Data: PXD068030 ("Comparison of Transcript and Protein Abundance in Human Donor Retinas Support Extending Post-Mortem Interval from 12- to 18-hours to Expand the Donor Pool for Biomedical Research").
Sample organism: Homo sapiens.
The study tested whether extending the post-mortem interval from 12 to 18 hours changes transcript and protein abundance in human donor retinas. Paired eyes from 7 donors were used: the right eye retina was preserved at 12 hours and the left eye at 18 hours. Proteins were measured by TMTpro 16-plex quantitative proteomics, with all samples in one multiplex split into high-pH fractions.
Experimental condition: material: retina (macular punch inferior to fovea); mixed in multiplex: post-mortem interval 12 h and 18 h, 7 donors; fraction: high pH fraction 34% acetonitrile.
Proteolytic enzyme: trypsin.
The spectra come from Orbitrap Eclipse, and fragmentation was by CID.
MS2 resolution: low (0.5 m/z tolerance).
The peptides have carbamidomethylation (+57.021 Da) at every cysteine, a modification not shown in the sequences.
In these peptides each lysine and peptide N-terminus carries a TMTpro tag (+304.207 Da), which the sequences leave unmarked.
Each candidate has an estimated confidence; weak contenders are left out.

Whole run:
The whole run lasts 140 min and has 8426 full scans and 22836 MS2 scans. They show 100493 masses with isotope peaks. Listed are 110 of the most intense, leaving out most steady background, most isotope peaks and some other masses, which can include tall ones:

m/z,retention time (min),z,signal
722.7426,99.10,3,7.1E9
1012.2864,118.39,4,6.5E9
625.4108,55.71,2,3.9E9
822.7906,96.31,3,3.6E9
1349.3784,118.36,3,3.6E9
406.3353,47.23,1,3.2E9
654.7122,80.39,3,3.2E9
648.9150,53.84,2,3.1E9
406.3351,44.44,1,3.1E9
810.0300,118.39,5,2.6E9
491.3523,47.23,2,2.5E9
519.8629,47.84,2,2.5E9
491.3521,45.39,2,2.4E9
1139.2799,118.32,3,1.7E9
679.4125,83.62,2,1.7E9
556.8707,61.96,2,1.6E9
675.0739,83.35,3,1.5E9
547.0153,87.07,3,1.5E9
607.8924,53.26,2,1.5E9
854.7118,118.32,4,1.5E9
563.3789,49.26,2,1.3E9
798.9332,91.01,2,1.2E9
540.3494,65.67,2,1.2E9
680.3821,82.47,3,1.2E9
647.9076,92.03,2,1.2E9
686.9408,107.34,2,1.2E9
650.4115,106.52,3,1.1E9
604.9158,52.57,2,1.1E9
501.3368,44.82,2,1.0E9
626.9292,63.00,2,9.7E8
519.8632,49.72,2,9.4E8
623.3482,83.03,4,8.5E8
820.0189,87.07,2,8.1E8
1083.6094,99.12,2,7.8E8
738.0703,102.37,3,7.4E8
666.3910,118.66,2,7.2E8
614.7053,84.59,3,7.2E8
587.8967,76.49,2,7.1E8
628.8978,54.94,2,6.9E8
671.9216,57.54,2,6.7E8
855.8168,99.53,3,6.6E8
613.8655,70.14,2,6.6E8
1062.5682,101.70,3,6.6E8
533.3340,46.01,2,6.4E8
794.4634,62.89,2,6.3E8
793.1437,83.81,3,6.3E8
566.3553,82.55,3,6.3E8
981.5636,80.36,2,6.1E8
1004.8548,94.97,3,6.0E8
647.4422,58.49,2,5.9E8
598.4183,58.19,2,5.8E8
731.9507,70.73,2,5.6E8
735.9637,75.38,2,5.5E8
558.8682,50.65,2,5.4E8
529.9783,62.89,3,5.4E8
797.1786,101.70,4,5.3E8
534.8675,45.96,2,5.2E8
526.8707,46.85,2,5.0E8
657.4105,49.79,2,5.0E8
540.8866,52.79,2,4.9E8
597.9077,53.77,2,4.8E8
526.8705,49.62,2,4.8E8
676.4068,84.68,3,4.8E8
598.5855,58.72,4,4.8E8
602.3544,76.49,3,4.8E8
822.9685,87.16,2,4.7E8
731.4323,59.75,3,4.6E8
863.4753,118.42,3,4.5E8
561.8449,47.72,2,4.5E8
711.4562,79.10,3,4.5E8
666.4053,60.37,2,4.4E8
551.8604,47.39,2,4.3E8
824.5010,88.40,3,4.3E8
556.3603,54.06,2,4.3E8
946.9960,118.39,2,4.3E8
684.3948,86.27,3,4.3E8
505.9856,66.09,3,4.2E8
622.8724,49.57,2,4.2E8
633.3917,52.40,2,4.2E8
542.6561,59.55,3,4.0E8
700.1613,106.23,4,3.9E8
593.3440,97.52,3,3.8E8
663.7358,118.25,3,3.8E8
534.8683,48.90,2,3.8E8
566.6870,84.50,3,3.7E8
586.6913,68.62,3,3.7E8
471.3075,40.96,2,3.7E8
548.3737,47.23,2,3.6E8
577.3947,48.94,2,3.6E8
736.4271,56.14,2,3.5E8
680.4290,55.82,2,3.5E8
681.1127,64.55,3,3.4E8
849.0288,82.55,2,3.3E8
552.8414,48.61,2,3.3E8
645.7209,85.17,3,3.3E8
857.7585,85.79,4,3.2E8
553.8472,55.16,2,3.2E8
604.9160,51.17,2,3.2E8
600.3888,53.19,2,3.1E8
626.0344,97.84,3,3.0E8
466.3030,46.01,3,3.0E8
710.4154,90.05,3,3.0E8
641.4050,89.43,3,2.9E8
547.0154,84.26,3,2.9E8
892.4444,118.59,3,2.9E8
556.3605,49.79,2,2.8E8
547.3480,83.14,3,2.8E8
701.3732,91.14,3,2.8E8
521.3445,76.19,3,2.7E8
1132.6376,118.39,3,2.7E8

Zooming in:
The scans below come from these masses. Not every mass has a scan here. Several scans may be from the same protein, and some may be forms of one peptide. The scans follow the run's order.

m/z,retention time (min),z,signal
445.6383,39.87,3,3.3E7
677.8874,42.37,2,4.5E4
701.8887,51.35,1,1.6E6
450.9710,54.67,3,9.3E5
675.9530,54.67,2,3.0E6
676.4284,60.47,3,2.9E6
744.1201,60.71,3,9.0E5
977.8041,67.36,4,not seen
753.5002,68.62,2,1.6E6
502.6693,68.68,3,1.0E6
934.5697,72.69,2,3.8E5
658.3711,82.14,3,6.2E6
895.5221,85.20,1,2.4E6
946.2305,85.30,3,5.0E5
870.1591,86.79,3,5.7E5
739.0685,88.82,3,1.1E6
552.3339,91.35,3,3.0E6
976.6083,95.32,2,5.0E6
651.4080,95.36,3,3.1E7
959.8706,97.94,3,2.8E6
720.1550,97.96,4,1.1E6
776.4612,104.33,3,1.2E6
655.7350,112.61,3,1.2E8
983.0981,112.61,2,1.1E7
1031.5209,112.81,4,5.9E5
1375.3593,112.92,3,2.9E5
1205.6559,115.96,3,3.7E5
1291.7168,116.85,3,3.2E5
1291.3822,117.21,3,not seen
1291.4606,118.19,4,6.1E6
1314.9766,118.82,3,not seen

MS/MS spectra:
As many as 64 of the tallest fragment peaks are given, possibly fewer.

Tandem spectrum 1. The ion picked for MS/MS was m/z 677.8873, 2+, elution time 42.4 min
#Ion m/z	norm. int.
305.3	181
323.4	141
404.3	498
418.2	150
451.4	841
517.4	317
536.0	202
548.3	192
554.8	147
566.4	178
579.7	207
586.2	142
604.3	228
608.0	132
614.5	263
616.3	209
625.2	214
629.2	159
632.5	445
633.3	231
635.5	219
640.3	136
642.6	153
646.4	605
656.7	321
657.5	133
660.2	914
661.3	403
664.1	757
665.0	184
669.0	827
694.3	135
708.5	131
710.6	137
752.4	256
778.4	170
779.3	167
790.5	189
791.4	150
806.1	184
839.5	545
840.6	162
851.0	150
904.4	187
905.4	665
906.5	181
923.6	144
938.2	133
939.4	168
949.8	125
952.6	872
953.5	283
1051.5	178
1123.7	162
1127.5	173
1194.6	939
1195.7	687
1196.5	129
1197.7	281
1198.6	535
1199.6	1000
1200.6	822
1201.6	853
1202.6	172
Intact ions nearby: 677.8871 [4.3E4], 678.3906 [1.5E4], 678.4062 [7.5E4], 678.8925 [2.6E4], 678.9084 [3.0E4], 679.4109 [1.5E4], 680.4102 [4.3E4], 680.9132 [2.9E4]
Rank 1: VLFSGEVSGR, 0.90
From: WD repeat-containing protein 72 (WDR72, Q3MJ13)
Fragment matches: 404.3 b1, 418.2 y4, 517.4 b2, 604.3 y6, 646.4 b3-H2O, 669.0 parent-H2O++, 790.5 b5-H2O, 1123.7 b8

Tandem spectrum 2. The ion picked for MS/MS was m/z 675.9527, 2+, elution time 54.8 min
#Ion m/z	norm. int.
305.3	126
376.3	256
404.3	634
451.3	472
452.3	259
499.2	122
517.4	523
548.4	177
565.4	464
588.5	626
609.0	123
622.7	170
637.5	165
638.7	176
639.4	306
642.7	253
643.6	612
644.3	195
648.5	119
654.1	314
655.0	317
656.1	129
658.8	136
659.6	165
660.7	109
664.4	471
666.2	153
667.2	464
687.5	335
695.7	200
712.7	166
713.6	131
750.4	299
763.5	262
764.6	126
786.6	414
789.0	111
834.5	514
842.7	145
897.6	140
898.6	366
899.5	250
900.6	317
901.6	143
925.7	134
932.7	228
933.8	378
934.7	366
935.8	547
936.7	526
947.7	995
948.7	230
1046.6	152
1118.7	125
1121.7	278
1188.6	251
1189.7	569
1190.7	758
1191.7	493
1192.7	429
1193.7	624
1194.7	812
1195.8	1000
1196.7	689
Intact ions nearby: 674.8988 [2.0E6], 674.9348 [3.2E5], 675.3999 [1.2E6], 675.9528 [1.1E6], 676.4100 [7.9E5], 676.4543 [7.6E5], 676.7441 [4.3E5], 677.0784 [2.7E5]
Rank 1: VIAVVNK, 0.99
From: Afadin (AFDN, P55196)
Fragment matches: 376.3 a1, 404.3 b1, 451.3 y1, 517.4 b2, 548.4 y2-NH3, 565.4 y2, 588.5 b3, 664.4 y3, 667.2 parent-H2O++, 687.5 b4, 763.5 y4, 764.6 y4 isotope, 786.6 b5, 834.5 y5, 900.6 b6, 901.6 b6 isotope, 947.7 y6, 948.7 y6 isotope

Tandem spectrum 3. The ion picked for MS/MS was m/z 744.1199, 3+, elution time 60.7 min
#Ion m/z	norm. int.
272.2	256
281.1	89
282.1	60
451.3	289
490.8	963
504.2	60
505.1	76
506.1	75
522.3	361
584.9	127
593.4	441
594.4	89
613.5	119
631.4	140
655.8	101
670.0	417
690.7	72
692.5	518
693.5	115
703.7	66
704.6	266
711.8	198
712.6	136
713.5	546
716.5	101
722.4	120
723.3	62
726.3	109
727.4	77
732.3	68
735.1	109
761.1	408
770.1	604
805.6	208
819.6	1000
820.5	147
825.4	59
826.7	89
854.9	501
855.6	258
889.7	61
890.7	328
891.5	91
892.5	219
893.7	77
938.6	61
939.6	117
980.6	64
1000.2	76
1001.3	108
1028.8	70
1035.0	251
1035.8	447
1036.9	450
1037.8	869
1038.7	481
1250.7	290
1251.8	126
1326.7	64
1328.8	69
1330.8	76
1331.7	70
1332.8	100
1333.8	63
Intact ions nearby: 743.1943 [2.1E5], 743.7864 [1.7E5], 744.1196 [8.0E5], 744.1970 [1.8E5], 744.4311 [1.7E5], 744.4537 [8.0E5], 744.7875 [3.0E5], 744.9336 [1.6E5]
Rank 1: KQN[Deamidated]GMGLSIVAAK, 0.95
From: Afadin (AFDN, P55196)
Fragment matches: 451.3 y1, 490.8 b3++, 522.3 y2, 584.9 b5++, 593.4 y3, 594.4 y3 isotope, 613.5 b6++, 670.0 b7++, 692.5 y4, 693.5 y4 isotope, 704.6 b8-H2O++, 713.5 b8++, 761.1 b9-H2O++, 770.1 b9++, 805.6 y5, 819.6 b10++, 854.9 b11++, 890.7 b12++, 892.5 y6, 893.7 y6 isotope, 980.6 b3, 1250.7 y10, 1251.8 y10 isotope

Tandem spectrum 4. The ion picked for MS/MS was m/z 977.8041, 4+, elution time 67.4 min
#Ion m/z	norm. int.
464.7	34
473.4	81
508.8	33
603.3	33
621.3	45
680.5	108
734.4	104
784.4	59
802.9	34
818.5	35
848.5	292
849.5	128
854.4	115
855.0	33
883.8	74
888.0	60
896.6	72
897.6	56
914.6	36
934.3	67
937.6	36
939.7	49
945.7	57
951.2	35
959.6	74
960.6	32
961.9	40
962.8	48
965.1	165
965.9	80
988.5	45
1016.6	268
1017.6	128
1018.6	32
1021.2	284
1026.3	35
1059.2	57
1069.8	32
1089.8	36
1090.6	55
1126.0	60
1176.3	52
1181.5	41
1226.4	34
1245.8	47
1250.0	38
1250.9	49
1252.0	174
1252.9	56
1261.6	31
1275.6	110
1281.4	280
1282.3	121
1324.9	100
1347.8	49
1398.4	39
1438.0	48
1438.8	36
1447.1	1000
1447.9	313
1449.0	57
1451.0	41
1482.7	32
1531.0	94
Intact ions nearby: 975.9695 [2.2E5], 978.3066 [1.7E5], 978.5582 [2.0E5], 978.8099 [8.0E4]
Rank 1: TQSLNPAPFSPLTAQQMKPEKPSTLQR, 0.99
From: Afadin (AFDN, P55196)
Fragment matches: 473.4 b6++, 603.3 b3-H2O, 621.3 b3, 680.5 y9++, 734.4 b4, 848.5 b5, 849.5 b5 isotope, 896.6 y10++, 945.7 b6, 965.1 y20+++, 1016.6 b7, 1017.6 b7 isotope, 1021.2 y22+++, 1026.3 y12++, 1176.3 y15++, 1275.6 b18++, 1281.4 y17++, 1324.9 y18++, 1347.8 b10, 1398.4 y19++, 1447.1 y20++, 1531.0 y22++

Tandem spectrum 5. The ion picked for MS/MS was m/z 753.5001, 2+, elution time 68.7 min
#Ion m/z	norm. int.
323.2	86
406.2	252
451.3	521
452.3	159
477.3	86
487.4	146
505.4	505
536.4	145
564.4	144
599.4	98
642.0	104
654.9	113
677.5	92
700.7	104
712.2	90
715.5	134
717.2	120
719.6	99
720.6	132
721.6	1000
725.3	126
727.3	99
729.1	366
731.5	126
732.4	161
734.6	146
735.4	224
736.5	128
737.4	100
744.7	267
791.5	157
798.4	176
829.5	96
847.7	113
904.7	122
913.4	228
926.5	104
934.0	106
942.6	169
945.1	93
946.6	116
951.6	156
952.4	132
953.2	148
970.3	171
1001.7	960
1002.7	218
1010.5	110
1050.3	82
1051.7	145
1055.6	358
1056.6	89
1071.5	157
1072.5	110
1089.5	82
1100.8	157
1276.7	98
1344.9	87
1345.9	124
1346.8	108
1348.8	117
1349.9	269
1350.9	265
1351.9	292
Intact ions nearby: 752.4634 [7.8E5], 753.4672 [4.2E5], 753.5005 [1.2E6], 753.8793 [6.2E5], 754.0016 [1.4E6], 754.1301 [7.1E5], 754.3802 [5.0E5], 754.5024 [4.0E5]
Rank 1: TVPINLIK, 0.99
From: Maleylacetoacetate isomerase (GSTZ1, O43708)
Fragment matches: 406.2 b1, 451.3 y1, 452.3 y1 isotope, 477.3 a2, 487.4 b2-H2O, 505.4 b2, 564.4 y2, 677.5 y3, 715.5 b4, 744.7 parent-H2O++, 791.5 y4, 829.5 b5, 904.7 y5, 942.6 b6, 1001.7 y6, 1002.7 y6 isotope, 1055.6 b7, 1056.6 b7 isotope, 1100.8 y7

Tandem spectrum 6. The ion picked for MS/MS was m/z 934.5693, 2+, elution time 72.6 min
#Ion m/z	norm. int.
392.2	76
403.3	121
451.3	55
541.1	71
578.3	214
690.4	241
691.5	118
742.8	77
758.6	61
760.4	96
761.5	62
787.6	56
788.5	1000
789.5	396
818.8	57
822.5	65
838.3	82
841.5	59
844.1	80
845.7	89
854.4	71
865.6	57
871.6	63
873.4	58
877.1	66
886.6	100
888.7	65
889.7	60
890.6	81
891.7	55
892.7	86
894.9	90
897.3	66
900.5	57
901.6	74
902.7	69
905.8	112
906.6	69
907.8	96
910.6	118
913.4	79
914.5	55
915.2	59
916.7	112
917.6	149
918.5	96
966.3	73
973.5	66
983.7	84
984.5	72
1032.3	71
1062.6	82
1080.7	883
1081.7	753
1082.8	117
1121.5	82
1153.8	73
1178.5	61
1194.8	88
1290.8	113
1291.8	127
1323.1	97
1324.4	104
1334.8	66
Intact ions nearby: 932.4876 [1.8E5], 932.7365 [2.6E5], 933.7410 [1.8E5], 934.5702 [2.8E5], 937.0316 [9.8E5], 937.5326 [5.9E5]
Rank 1: SWPIPPPVPAAK, 0.98
From: C2 domain-containing protein 2 (C2CD2, Q9Y426)
Fragment matches: 392.2 b1, 451.3 y1, 578.3 b2, 690.4 y4, 691.5 y4 isotope, 760.4 a4, 788.5 b4, 886.6 y6, 983.7 y7, 1062.6 y8-H2O or b7-NH3, 1080.7 y8, 1081.7 y8 isotope, 1290.8 y10

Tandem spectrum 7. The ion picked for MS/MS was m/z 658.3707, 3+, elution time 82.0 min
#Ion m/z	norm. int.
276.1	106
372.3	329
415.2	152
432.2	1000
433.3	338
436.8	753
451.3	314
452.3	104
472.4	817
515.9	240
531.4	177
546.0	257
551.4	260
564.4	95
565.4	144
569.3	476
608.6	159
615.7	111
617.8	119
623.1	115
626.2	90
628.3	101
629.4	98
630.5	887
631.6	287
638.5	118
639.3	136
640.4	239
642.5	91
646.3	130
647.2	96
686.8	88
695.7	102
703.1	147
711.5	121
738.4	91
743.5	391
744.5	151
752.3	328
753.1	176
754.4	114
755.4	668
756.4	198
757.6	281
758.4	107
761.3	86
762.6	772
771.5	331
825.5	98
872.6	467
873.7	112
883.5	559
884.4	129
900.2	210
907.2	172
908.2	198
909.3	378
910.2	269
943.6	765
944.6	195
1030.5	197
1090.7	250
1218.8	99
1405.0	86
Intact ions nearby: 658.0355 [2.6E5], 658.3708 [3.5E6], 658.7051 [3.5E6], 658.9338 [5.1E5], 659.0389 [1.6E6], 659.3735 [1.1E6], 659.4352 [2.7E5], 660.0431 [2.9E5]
Rank 1: LLVLEAFQVSHPCR, 0.99
From: Maleylacetoacetate isomerase (GSTZ1, O43708)
Fragment matches: 372.3 b4++, 415.2 y3-NH3, 432.2 y3, 433.3 y3 isotope, 436.8 b5++, 472.4 b6++, 515.9 y8++, 531.4 b2, 546.0 b7++, 551.4 y9++, 569.3 y4, 615.7 y10++, 630.5 b3, 631.6 b3 isotope, 639.3 y5-NH3, 703.1 b10++, 738.4 y6-NH3, 743.5 b4, 744.5 b4 isotope, 755.4 y6, 756.4 y6 isotope, 762.6 b11-H2O++, 771.5 b11++, 872.6 b5, 873.7 b5 isotope, 883.5 y7, 884.4 y7 isotope, 900.2 b13++, 943.6 b6, 944.6 b6 isotope, 1030.5 y8, 1090.7 b7, 1218.8 b8, 1405.0 b10

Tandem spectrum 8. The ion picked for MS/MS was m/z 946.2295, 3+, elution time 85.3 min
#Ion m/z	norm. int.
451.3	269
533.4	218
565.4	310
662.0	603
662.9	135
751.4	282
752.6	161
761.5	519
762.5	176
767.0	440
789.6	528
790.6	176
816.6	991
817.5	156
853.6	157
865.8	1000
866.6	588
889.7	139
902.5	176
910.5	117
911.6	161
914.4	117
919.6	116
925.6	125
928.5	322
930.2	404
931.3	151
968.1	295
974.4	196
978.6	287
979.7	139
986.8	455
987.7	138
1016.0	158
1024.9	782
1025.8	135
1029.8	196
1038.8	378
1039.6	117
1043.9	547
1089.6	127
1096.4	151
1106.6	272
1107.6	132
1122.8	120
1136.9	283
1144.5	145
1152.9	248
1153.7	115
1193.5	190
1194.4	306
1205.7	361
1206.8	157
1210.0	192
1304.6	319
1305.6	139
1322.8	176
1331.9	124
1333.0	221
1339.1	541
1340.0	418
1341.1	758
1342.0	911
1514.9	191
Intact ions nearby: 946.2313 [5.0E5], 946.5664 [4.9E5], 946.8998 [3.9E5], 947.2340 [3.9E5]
Rank 1: LDIDEKPLVVQLNWNK, 0.99
From: Afadin (AFDN, P55196)
Fragment matches: 451.3 y1, 533.4 b2, 565.4 y2, 662.0 b6++, 751.4 y3, 752.6 y3 isotope, 761.5 b4, 762.5 b4 isotope, 767.0 b8++, 816.6 b9++, 930.2 b11++, 974.4 y11++, 978.6 y5, 979.7 y5 isotope, 986.8 b12++, 1029.8 y12-H2O++, 1038.8 y12++, 1043.9 b13++, 1089.6 y6-NH3, 1096.4 y13++, 1106.6 y6, 1107.6 y6 isotope, 1136.9 b14++, 1152.9 y14++, 1205.7 y7, 1206.8 y7 isotope, 1322.8 b6, 1514.9 y10

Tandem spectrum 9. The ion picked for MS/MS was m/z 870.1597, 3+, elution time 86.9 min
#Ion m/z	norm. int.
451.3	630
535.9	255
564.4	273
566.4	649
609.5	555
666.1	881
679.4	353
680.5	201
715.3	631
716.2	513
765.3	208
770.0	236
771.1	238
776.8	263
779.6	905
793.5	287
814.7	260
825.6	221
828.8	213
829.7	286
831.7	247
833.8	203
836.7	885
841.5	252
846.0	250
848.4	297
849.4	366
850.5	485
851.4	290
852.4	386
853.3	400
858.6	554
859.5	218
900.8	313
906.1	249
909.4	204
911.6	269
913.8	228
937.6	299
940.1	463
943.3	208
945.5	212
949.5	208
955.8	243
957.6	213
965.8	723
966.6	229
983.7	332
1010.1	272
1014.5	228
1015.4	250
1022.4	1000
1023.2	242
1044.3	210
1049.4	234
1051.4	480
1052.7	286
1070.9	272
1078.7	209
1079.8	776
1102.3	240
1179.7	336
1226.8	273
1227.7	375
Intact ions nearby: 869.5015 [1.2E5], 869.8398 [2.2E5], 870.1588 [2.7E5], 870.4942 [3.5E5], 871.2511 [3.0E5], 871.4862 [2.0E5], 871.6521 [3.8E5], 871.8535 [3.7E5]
Rank 1: TSLHIVDFLVQNSGNLDK, 0.99
From: Arf-GAP with SH3 domain, ANK repeat and PH domain-containing protein 2 (ASAP2, O43150)
Fragment matches: 451.3 y1, 535.9 b7++, 566.4 y2, 609.5 b8++, 666.1 b9++, 679.4 y3, 680.5 y3 isotope, 715.3 b10++, 770.0 y11++, 779.6 b11++, 793.5 y4, 836.7 b12++, 850.5 y5, 851.4 y5 isotope, 937.6 y6, 965.8 b15++, 1022.4 b16++, 1052.7 b7-H2O, 1079.8 b17++, 1102.3 y17++, 1179.7 y8

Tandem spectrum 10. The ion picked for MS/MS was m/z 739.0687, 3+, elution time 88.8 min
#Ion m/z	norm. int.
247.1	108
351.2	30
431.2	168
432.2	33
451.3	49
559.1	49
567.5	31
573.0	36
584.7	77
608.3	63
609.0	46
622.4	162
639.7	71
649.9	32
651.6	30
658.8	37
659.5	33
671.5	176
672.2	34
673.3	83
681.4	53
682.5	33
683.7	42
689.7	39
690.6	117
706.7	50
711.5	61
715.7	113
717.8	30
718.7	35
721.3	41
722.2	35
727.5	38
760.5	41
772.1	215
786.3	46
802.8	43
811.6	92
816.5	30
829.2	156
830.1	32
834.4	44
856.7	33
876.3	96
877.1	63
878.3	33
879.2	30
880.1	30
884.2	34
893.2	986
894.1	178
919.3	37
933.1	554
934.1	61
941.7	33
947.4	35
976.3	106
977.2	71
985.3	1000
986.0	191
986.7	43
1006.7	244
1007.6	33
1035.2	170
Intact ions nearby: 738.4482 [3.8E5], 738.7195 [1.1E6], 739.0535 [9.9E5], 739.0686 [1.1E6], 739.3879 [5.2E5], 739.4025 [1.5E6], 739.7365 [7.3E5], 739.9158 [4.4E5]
Rank 1: QGAIYHGLATLLNQPSPM, 0.99
From: Afadin (AFDN, P55196)
Fragment matches: 247.1 y2, 431.2 y4, 432.2 y4 isotope, 559.1 y5, 608.3 b9++, 658.8 b10++, 673.3 y6, 715.7 b11++, 772.1 b12++, 786.3 y7, 829.2 b13++, 893.2 b14++, 941.7 b15++, 976.3 b16-H2O++, 985.3 b16++

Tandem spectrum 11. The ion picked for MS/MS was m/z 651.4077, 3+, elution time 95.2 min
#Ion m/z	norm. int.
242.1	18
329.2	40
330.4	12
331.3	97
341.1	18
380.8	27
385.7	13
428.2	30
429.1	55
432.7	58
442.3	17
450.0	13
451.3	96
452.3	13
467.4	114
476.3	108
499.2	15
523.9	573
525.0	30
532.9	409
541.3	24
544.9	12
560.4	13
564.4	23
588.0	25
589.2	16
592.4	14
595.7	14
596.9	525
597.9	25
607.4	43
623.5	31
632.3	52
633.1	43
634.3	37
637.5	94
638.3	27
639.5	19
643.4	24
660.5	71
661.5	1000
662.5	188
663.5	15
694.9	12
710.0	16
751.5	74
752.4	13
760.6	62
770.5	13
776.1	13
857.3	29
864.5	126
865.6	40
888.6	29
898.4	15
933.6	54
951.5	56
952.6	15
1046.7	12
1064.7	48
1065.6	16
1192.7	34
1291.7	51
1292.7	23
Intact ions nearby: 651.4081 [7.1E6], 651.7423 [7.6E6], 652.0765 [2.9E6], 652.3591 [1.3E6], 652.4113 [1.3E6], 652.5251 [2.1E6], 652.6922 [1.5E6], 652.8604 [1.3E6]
Rank 1: DFALLSLQVPLK, 0.99
From: Complement C4-A (C4A, P0C0L4) (or a close relative)
Fragment matches: 331.3 y3++, 380.8 y4++, 451.3 y1, 452.3 y1 isotope, 467.4 b6-H2O++, 476.3 b6++, 523.9 b7-H2O++, 532.9 b7++, 564.4 y2, 588.0 b8-H2O++, 596.9 b8++, 637.5 b9-H2O++, 643.4 y3-H2O, 661.5 y3, 662.5 y3 isotope, 760.6 y4, 864.5 b5, 865.6 b5 isotope, 888.6 y5, 933.6 b6-H2O, 951.5 b6, 952.6 b6 isotope, 1064.7 b7, 1065.6 b7 isotope, 1192.7 b8, 1291.7 b9, 1292.7 b9 isotope

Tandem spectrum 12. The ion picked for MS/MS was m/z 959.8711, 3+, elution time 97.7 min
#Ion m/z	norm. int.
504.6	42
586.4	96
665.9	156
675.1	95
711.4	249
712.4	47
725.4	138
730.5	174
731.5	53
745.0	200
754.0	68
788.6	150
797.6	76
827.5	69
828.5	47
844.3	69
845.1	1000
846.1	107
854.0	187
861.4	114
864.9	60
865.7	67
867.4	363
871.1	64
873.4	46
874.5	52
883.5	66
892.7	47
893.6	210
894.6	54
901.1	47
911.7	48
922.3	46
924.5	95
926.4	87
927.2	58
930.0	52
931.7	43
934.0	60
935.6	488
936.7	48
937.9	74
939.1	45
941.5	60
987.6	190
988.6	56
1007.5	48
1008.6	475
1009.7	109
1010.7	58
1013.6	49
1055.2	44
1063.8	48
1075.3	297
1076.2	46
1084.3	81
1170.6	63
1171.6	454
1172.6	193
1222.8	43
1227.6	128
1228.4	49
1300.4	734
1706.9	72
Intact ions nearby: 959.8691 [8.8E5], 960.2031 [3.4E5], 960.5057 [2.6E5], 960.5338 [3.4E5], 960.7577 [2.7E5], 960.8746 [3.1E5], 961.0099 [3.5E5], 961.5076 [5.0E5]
Rank 1: VPIMELPTYTGSIYPTVKPY, 0.90
From: A-type potassium channel modulatory protein DPP6 (DPP6, P42658)
Fragment matches: 586.4 a3 or y7++, 675.1 b9++, 711.4 y3, 712.4 y3 isotope, 725.4 b10++, 745.0 b11-H2O++, 754.0 b11++, 788.6 b12-H2O++, 797.6 b12++, 845.1 b13-H2O++, 854.0 b13++, 874.5 b5, 893.6 y5-H2O, 911.7 y5, 926.4 b14-H2O++, 935.6 b14++, 987.6 b6, 988.6 b6 isotope, 1008.6 y6, 1009.7 y6 isotope, 1075.3 b17-H2O++, 1084.3 b17++, 1171.6 y7, 1172.6 y7 isotope, 1300.4 b18++, 1706.9 b13

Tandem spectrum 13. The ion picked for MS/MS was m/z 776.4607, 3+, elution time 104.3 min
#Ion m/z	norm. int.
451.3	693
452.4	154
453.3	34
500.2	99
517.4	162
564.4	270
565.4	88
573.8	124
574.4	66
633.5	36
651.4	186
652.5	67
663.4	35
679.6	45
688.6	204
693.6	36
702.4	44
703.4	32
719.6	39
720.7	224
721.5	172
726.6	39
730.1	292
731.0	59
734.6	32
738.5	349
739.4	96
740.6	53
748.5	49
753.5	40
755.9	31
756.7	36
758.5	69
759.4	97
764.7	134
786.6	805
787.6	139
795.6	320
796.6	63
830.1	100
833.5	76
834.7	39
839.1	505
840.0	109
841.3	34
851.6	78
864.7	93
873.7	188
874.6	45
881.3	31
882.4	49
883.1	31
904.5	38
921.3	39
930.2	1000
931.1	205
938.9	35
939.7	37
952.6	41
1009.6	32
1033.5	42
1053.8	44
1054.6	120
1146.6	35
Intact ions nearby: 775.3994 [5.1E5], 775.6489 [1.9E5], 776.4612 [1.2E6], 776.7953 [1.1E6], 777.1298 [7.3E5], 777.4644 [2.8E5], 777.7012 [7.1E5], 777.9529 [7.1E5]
Rank 1: SSQIIAELQTTISSLK, 0.99
From: Centrosomal protein of 112 kDa (CEP112, Q8N8E3)
Fragment matches: 451.3 y1, 452.4 y1 isotope, 517.4 b7++, 564.4 y2, 565.4 y2 isotope, 573.8 b8++, 633.5 y3-H2O, 651.4 y3, 652.5 y3 isotope, 688.6 b10++, 702.4 b4-H2O, 730.1 b11-H2O++, 738.5 y4, 739.4 y4 isotope, 786.6 b12-H2O++, 795.6 b12++, 830.1 b13-H2O++, 833.5 b5, 839.1 b13++, 851.6 y5, 873.7 b14-H2O++, 904.5 b6, 930.2 b15-H2O++, 952.6 y6, 1146.6 b8

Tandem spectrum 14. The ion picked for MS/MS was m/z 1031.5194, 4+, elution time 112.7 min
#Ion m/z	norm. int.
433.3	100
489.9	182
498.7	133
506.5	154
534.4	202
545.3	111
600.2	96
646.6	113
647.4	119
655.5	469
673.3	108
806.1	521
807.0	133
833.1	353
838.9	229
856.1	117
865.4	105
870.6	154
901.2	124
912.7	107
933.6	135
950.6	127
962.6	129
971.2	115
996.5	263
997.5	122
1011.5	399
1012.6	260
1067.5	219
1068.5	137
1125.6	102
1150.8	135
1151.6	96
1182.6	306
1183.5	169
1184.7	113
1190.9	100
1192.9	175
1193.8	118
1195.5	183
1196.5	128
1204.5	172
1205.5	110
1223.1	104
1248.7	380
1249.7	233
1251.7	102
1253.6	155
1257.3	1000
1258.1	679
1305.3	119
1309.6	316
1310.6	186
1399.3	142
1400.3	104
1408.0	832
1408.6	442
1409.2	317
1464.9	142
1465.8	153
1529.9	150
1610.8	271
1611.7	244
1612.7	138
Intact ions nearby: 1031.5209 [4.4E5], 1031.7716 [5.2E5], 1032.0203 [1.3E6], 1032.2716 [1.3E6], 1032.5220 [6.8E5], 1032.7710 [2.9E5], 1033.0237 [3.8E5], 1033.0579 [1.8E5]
Rank 1: SMMQTLAQNPDFAAQMMVNVPLFAGNPQLQEQLR, 0.90
From: Ubiquilin-4 (UBQLN4, Q9NRR5)
Fragment matches: 545.3 y4, 655.5 b9++, 673.3 y5, 806.1 y14++, 865.4 b5-H2O, 996.5 b6, 997.5 b6 isotope, 1011.5 y8, 1012.6 y8 isotope, 1067.5 b7, 1068.5 b7 isotope, 1125.6 y9, 1182.6 y10, 1183.5 y10 isotope, 1192.9 y21++, 1195.5 b8, 1196.5 b8 isotope, 1253.6 y11, 1257.3 b20++, 1309.6 b9, 1310.6 b9 isotope, 1408.0 y25++, 1464.9 y26++, 1610.8 y14, 1611.7 y14 isotope

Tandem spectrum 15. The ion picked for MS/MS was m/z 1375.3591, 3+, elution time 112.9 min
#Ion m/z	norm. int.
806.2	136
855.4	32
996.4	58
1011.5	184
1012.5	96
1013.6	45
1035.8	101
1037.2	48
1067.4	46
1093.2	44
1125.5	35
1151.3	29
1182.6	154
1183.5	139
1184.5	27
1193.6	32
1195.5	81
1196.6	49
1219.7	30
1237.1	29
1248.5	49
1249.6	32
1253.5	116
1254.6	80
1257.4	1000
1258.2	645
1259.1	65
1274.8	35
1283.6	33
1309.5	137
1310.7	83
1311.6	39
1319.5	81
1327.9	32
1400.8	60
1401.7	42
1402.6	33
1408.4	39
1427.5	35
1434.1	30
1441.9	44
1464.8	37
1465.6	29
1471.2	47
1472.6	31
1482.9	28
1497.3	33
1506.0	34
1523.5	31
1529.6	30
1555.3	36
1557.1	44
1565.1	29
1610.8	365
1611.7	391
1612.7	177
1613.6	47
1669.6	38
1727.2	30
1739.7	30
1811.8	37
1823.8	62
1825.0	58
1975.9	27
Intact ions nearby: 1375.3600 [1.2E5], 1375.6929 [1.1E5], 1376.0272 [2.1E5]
Rank 1: SMMQTLAQNPDFAAQMMVNVPLFAGNPQLQEQLR at M+1, 0.85; else other, 0.15
From: Ubiquilin-4 (UBQLN4, Q9NRR5)
Fragment matches: 806.2 y14++, 996.4 b6, 1011.5 y8, 1012.5 y8 isotope, 1067.4 b7, 1093.2 y19++, 1125.5 y9, 1182.6 y10, 1183.5 y10 isotope, 1195.5 b8, 1196.6 b8 isotope, 1253.5 y11, 1254.6 y11 isotope, 1257.4 b20++, 1309.5 b9, 1310.7 b9 isotope, 1400.8 y12, 1401.7 y12 isotope, 1464.8 y26++, 1471.2 b24++, 1610.8 y14, 1611.7 y14 isotope, 1739.7 b13, 1823.8 y16, 1825.0 y16 isotope

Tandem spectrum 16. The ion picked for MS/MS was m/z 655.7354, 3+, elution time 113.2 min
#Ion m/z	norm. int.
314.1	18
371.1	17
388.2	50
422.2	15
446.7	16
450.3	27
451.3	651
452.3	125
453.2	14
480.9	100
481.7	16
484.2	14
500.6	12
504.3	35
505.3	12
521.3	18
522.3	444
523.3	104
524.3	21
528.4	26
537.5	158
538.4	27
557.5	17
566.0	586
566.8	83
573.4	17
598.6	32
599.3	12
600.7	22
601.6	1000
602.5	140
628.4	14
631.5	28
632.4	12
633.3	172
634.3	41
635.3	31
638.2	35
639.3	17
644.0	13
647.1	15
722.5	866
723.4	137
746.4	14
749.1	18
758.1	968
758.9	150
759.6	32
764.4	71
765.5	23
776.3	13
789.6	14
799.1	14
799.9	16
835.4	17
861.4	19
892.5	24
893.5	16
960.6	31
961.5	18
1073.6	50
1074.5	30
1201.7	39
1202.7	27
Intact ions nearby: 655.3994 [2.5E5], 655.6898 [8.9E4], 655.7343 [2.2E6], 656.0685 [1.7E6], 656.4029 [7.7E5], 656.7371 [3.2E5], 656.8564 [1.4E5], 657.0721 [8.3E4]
Rank 1: NLVTEVLGALEAK, 0.99
From: Receptor expression-enhancing protein 6 (REEP6, Q96HR9)
Fragment matches: 451.3 y1, 452.3 y1 isotope, 480.9 b6++, 522.3 y2, 523.3 y2 isotope, 528.4 b7-H2O++, 537.5 b7++, 566.0 b8++, 601.6 b9++, 631.5 b3, 632.4 b3 isotope, 633.3 y3-H2O, 722.5 b11++, 758.1 b12++, 764.4 y4, 765.5 y4 isotope, 892.5 y6, 893.5 y6 isotope, 960.6 b6, 961.5 b6 isotope, 1073.6 b7, 1074.5 b7 isotope, 1201.7 b9, 1202.7 b9 isotope

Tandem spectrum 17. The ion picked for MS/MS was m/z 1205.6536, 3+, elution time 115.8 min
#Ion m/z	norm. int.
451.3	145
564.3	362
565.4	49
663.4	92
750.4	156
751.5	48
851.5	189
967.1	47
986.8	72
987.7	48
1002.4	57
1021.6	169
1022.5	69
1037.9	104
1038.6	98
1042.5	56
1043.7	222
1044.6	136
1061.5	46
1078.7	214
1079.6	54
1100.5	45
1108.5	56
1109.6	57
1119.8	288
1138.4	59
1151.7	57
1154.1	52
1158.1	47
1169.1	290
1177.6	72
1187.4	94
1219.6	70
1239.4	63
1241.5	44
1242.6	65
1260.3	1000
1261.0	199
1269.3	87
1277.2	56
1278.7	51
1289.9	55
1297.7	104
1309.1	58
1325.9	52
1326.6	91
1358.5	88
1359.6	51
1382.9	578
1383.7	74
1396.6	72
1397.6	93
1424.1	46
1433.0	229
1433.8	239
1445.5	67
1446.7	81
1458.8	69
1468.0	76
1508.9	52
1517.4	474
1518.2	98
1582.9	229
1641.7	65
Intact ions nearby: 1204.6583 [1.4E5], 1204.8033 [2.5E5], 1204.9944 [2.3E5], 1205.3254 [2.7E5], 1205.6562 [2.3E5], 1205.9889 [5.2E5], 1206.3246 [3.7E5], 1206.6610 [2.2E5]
Rank 1: YLYENLEESPVQYAAYVTVGGITSVIK, 0.99
From: Saccharopine dehydrogenase-like oxidoreductase (SCCPDH, Q8NBX0)
Fragment matches: 451.3 y1, 564.3 y2, 565.4 y2 isotope, 663.4 y3, 750.4 y4, 751.5 y4 isotope, 851.5 y5, 967.1 b13++, 1002.4 b14++, 1021.6 y7, 1022.5 y7 isotope, 1037.9 b15++, 1061.5 y8-NH3, 1078.7 y8, 1079.6 y8 isotope, 1100.5 b6, 1119.8 b16++, 1169.1 b17++, 1177.6 y9, 1219.6 b18++, 1260.3 b19-H2O++, 1269.3 b19++, 1278.7 y10, 1297.7 b20++, 1326.6 b21++, 1358.5 b8, 1359.6 b8 isotope, 1382.9 b22++, 1433.0 b23++, 1508.9 y25-H2O++, 1517.4 b25-H2O++, 1582.9 b26++, 1641.7 b11

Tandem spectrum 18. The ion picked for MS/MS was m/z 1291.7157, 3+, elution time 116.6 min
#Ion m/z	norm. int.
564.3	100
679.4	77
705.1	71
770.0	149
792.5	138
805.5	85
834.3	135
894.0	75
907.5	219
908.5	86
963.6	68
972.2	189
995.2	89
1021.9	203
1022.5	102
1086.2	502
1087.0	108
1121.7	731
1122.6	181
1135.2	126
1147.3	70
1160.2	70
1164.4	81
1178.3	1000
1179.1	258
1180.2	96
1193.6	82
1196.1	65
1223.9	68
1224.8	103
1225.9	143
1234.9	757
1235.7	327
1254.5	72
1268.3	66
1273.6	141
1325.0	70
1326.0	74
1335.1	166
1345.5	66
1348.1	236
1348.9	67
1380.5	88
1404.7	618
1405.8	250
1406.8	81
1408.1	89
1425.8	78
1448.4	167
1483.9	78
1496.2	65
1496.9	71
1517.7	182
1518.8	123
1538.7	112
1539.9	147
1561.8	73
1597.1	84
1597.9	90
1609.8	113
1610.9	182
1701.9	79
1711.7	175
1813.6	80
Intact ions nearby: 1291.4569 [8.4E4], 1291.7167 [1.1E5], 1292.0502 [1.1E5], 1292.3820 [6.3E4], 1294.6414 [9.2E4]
Rank 1: LNLIHSEISNLAGFEVEAIINPTNADIDLK at M+1, 0.70; else LNLIHSEISNLAGFEVEAIIN[Deamidated]PTNADIDLK, 0.15; else other, 0.15
From: Isoform 2 of Core histone macro-H2A.1 (MACROH2A1, O75367-1)
Fragment matches (top candidate): 564.3 y2, 679.4 y3, 770.0 b11++, 792.5 y4, 805.5 b12++, 834.3 b13++, 907.5 y5, 908.5 y5 isotope, 972.2 b15++, 1086.2 b17++, 1121.7 b18++, 1178.3 b19++, 1193.6 y8, 1224.8 b8, 1234.9 b20++, 1273.6 y9-NH3, 1325.0 y22++, 1404.7 y10, 1405.8 y10 isotope, 1425.8 b10, 1517.7 y11, 1518.8 y11 isotope, 1538.7 b11, 1609.8 b12, 1701.9 y13, 1711.7 b29++

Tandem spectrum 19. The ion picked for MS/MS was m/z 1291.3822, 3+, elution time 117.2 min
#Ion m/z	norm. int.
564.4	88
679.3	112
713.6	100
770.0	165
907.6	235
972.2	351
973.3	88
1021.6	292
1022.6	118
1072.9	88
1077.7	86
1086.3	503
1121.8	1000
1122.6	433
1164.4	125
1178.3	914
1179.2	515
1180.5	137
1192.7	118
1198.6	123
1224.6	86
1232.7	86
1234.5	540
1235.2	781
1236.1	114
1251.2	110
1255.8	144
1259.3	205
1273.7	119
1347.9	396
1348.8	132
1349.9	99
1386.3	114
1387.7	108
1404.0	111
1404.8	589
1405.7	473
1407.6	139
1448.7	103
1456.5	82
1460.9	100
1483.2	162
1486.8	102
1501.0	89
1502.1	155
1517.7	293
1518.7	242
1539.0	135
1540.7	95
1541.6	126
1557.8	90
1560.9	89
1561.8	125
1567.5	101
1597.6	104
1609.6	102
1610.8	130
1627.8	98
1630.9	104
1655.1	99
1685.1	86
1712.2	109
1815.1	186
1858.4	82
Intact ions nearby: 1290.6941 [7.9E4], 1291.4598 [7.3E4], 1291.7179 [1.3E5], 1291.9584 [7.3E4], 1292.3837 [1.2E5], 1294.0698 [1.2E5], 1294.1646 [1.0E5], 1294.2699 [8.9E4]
Rank 1: LNLIHSEISNLAGFEVEAIINPTNADIDLK, 0.99
From: Isoform 2 of Core histone macro-H2A.1 (MACROH2A1, O75367-1)
Fragment matches: 564.4 y2, 679.3 y3, 713.6 b10++, 770.0 b11++, 907.6 y5, 972.2 b15++, 1086.3 b17++, 1121.8 b18++, 1178.3 b19++, 1224.6 b8 or y20++, 1234.5 b20++, 1273.7 y9-NH3, 1387.7 y10-NH3, 1404.8 y10, 1405.7 y10 isotope, 1483.2 b25++, 1517.7 y11, 1518.7 y11 isotope, 1539.0 b11, 1557.8 y26++, 1597.6 b27++, 1630.9 y12, 1655.1 b28++

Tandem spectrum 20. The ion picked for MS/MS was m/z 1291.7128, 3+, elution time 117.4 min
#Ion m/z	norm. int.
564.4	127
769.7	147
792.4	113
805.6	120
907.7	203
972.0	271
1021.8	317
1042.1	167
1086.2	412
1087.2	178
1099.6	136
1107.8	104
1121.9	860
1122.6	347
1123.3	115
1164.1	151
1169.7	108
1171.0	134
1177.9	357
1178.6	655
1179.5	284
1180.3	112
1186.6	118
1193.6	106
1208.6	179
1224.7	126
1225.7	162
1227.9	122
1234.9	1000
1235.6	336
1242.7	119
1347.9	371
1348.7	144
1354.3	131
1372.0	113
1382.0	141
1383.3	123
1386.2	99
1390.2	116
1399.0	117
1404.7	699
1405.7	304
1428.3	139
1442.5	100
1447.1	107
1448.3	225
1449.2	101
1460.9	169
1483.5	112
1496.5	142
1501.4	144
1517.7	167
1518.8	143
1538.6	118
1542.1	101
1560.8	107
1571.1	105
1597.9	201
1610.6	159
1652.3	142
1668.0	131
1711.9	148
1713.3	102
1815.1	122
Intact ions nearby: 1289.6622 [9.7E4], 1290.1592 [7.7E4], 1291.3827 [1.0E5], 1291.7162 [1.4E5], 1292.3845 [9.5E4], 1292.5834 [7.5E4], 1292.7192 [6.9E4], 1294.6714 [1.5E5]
Relative to scan 19, this peptide measures about 0.99 Da heavier. Recurring here: that scan's b15++, b17++, b18++, b19++, b20++, b27++ and y2.
Rank 1: LNLIHSEISNLAGFEVEAIIN[Deamidated]PTNADIDLK, 0.75; else LNLIHSEISNLAGFEVEAIINPTN[Deamidated]ADIDLK, 0.10; else other, 0.15
Localization is not certain.
From: Isoform 2 of Core histone macro-H2A.1 (MACROH2A1, O75367-1)
Fragment matches (top candidate): 564.4 y2, 792.4 y4, 805.6 b12++, 907.7 y5 or b14++, 972.0 b15++, 1021.8 b16++, 1086.2 b17++, 1121.9 b18++, 1178.6 b19++, 1193.6 y8, 1224.7 b8 or y20++, 1225.7 b20-H2O++, 1234.9 b20++, 1382.0 y23++, 1448.3 b24++, 1597.9 b27++, 1711.9 b29++, 1815.1 y14-NH3

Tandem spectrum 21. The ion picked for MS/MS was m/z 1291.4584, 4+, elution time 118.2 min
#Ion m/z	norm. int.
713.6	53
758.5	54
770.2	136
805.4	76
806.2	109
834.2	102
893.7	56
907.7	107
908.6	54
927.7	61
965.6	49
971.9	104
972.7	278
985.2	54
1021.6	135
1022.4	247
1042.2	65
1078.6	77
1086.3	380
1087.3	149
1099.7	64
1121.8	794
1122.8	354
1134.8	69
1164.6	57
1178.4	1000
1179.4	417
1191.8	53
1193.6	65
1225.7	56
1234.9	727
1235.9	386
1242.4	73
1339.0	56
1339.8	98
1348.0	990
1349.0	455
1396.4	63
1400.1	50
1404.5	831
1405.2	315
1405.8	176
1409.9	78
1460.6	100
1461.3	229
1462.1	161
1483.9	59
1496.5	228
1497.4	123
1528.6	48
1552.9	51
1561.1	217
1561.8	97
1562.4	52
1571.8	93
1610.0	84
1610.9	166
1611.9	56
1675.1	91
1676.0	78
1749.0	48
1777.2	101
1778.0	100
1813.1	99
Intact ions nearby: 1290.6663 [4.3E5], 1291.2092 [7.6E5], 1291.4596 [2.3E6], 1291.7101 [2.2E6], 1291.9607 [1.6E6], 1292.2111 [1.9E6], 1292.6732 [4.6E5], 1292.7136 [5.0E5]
Rank 1: LNLIHSEISNLAGFEVEAIINPTN[Deamidated]ADIDLKDDLGNTLEK, 0.30; else LNLIHSEISNLAGFEVEAIINPTNADIDLKDDLGNTLEK at M+1, 0.30; else LNLIHSEISNLAGFEVEAIIN[Deamidated]PTNADIDLKDDLGNTLEK, 0.25
From: Isoform 2 of Core histone macro-H2A.1 (MACROH2A1, O75367-1)
Fragment matches (top candidate): 713.6 b10++, 758.5 b4, 770.2 b11++, 805.4 b12++, 834.2 b13++, 907.7 b14++, 927.7 y11++, 971.9 b15++, 985.2 y12++, 1021.6 b16++, 1078.6 y7, 1086.3 b17++, 1121.8 b18++, 1134.8 y15++, 1178.4 b19++, 1193.6 y8, 1225.7 b20-H2O++, 1234.9 b20++, 1348.0 y19++, 1404.5 y20++, 1461.3 y21++, 1483.9 b25++, 1561.1 y23++, 1571.8 b38+++, 1610.0 b12, 1610.9 y24++, 1749.0 y26++, 1813.1 y28++

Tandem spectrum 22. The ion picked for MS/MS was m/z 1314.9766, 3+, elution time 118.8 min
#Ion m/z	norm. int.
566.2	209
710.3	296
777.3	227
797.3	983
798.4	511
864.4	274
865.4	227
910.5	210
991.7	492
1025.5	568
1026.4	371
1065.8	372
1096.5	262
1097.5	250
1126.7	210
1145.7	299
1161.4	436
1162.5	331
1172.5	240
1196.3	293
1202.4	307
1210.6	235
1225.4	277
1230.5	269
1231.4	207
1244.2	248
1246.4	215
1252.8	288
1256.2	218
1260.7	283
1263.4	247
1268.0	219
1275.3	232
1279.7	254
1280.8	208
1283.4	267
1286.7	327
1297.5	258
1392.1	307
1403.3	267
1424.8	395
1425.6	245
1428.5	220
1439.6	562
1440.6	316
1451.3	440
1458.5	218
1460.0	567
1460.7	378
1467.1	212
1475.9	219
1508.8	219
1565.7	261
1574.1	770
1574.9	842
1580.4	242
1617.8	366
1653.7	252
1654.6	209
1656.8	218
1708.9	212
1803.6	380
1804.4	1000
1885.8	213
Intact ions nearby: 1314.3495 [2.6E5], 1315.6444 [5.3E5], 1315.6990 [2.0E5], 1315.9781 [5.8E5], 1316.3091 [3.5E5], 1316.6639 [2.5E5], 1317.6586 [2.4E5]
Rank 1: M[Oxidation]NPNSPSITYDISQLFDFIDDLADLSCLVYR, 0.90
From: Enhancer of rudimentary homolog (ERH, P84090)
Fragment matches: 566.2 b2, 710.3 y5, 777.3 b4, 797.3 y6, 798.4 y6 isotope, 864.4 b5, 910.5 y7, 991.7 b15++, 1025.5 y8, 1026.4 y8 isotope, 1096.5 y9, 1145.7 y19++, 1161.4 b8, 1162.5 b8 isotope, 1196.3 b18++, 1202.4 y20++, 1252.8 b19++, 1392.1 y23++, 1439.6 y12, 1440.6 y12 isotope, 1460.0 b23++, 1574.1 b25++, 1617.8 b26++, 1653.7 b12, 1654.6 b12 isotope, 1803.6 b29++

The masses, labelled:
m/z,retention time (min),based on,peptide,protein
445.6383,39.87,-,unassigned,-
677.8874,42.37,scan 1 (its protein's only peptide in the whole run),VLFSGEVSGR,WDR72 (rests on one peptide)
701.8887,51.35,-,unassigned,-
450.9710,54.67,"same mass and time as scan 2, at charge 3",VIAVVNK,AFDN
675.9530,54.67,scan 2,VIAVVNK,AFDN
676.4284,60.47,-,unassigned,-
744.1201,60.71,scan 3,KQN[Deamidated]GMGLSIVAAK,AFDN
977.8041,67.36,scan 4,TQSLNPAPFSPLTAQQMKPEKPSTLQR,AFDN
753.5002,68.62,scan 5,TVPINLIK,GSTZ1
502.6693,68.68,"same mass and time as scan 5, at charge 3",TVPINLIK,GSTZ1
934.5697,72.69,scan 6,SWPIPPPVPAAK,C2CD2
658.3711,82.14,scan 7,LLVLEAFQVSHPCR,GSTZ1
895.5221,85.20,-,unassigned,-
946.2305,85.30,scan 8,LDIDEKPLVVQLNWNK,AFDN
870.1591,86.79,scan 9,TSLHIVDFLVQNSGNLDK,ASAP2
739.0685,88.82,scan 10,QGAIYHGLATLLNQPSPM,AFDN
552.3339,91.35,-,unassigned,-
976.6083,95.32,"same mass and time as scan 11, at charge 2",DFALLSLQVPLK,C4A (or a close relative)
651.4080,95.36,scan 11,DFALLSLQVPLK,C4A (or a close relative)
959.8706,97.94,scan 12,VPIMELPTYTGSIYPTVKPY,DPP6
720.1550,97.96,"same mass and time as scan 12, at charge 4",VPIMELPTYTGSIYPTVKPY,DPP6
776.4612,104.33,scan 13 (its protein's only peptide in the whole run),SSQIIAELQTTISSLK,CEP112 (rests on one peptide)
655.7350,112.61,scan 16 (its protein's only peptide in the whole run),NLVTEVLGALEAK,REEP6 (rests on one peptide)
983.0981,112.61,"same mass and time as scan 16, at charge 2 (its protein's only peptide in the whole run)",NLVTEVLGALEAK,REEP6 (rests on one peptide)
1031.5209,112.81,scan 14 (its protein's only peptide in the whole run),SMMQTLAQNPDFAAQMMVNVPLFAGNPQLQEQLR,UBQLN4 (rests on one peptide)
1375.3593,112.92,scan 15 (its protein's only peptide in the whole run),SMMQTLAQNPDFAAQMMVNVPLFAGNPQLQEQLR at M+1,UBQLN4 (rests on one peptide)
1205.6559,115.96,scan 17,YLYENLEESPVQYAAYVTVGGITSVIK,SCCPDH
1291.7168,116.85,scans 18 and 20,LNLIHSEISNLAGFEVEAIIN[Deamidated]PTNADIDLK (site uncertain),MACROH2A1
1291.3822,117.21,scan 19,LNLIHSEISNLAGFEVEAIINPTNADIDLK,MACROH2A1
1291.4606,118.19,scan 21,LNLIHSEISNLAGFEVEAIINPTN[Deamidated]ADIDLKDDLGNTLEK (modification uncertain),MACROH2A1
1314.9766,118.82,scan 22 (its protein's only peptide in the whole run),M[Oxidation]NPNSPSITYDISQLFDFIDDLADLSCLVYR,ERH (rests on one peptide)

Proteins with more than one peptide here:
- Scans 2, 3, 4, 8 and 10: 5 peptides of Afadin (AFDN, P55196). These scans cover residues 104-119, 663-669, 1014-1026, 1092-1109 and 1446-1472 of its 1824 residues.
- Scans 5 and 7: 2 peptides of Maleylacetoacetate isomerase (GSTZ1, O43708). These scans cover residues 33-40 and 193-206 of its 216 residues.
- Scans 18, 19, 20 and 21: 2 peptides of Isoform 2 of Core histone macro-H2A.1 (MACROH2A1, O75367-1). These scans cover residues 197-235 of its 372 residues.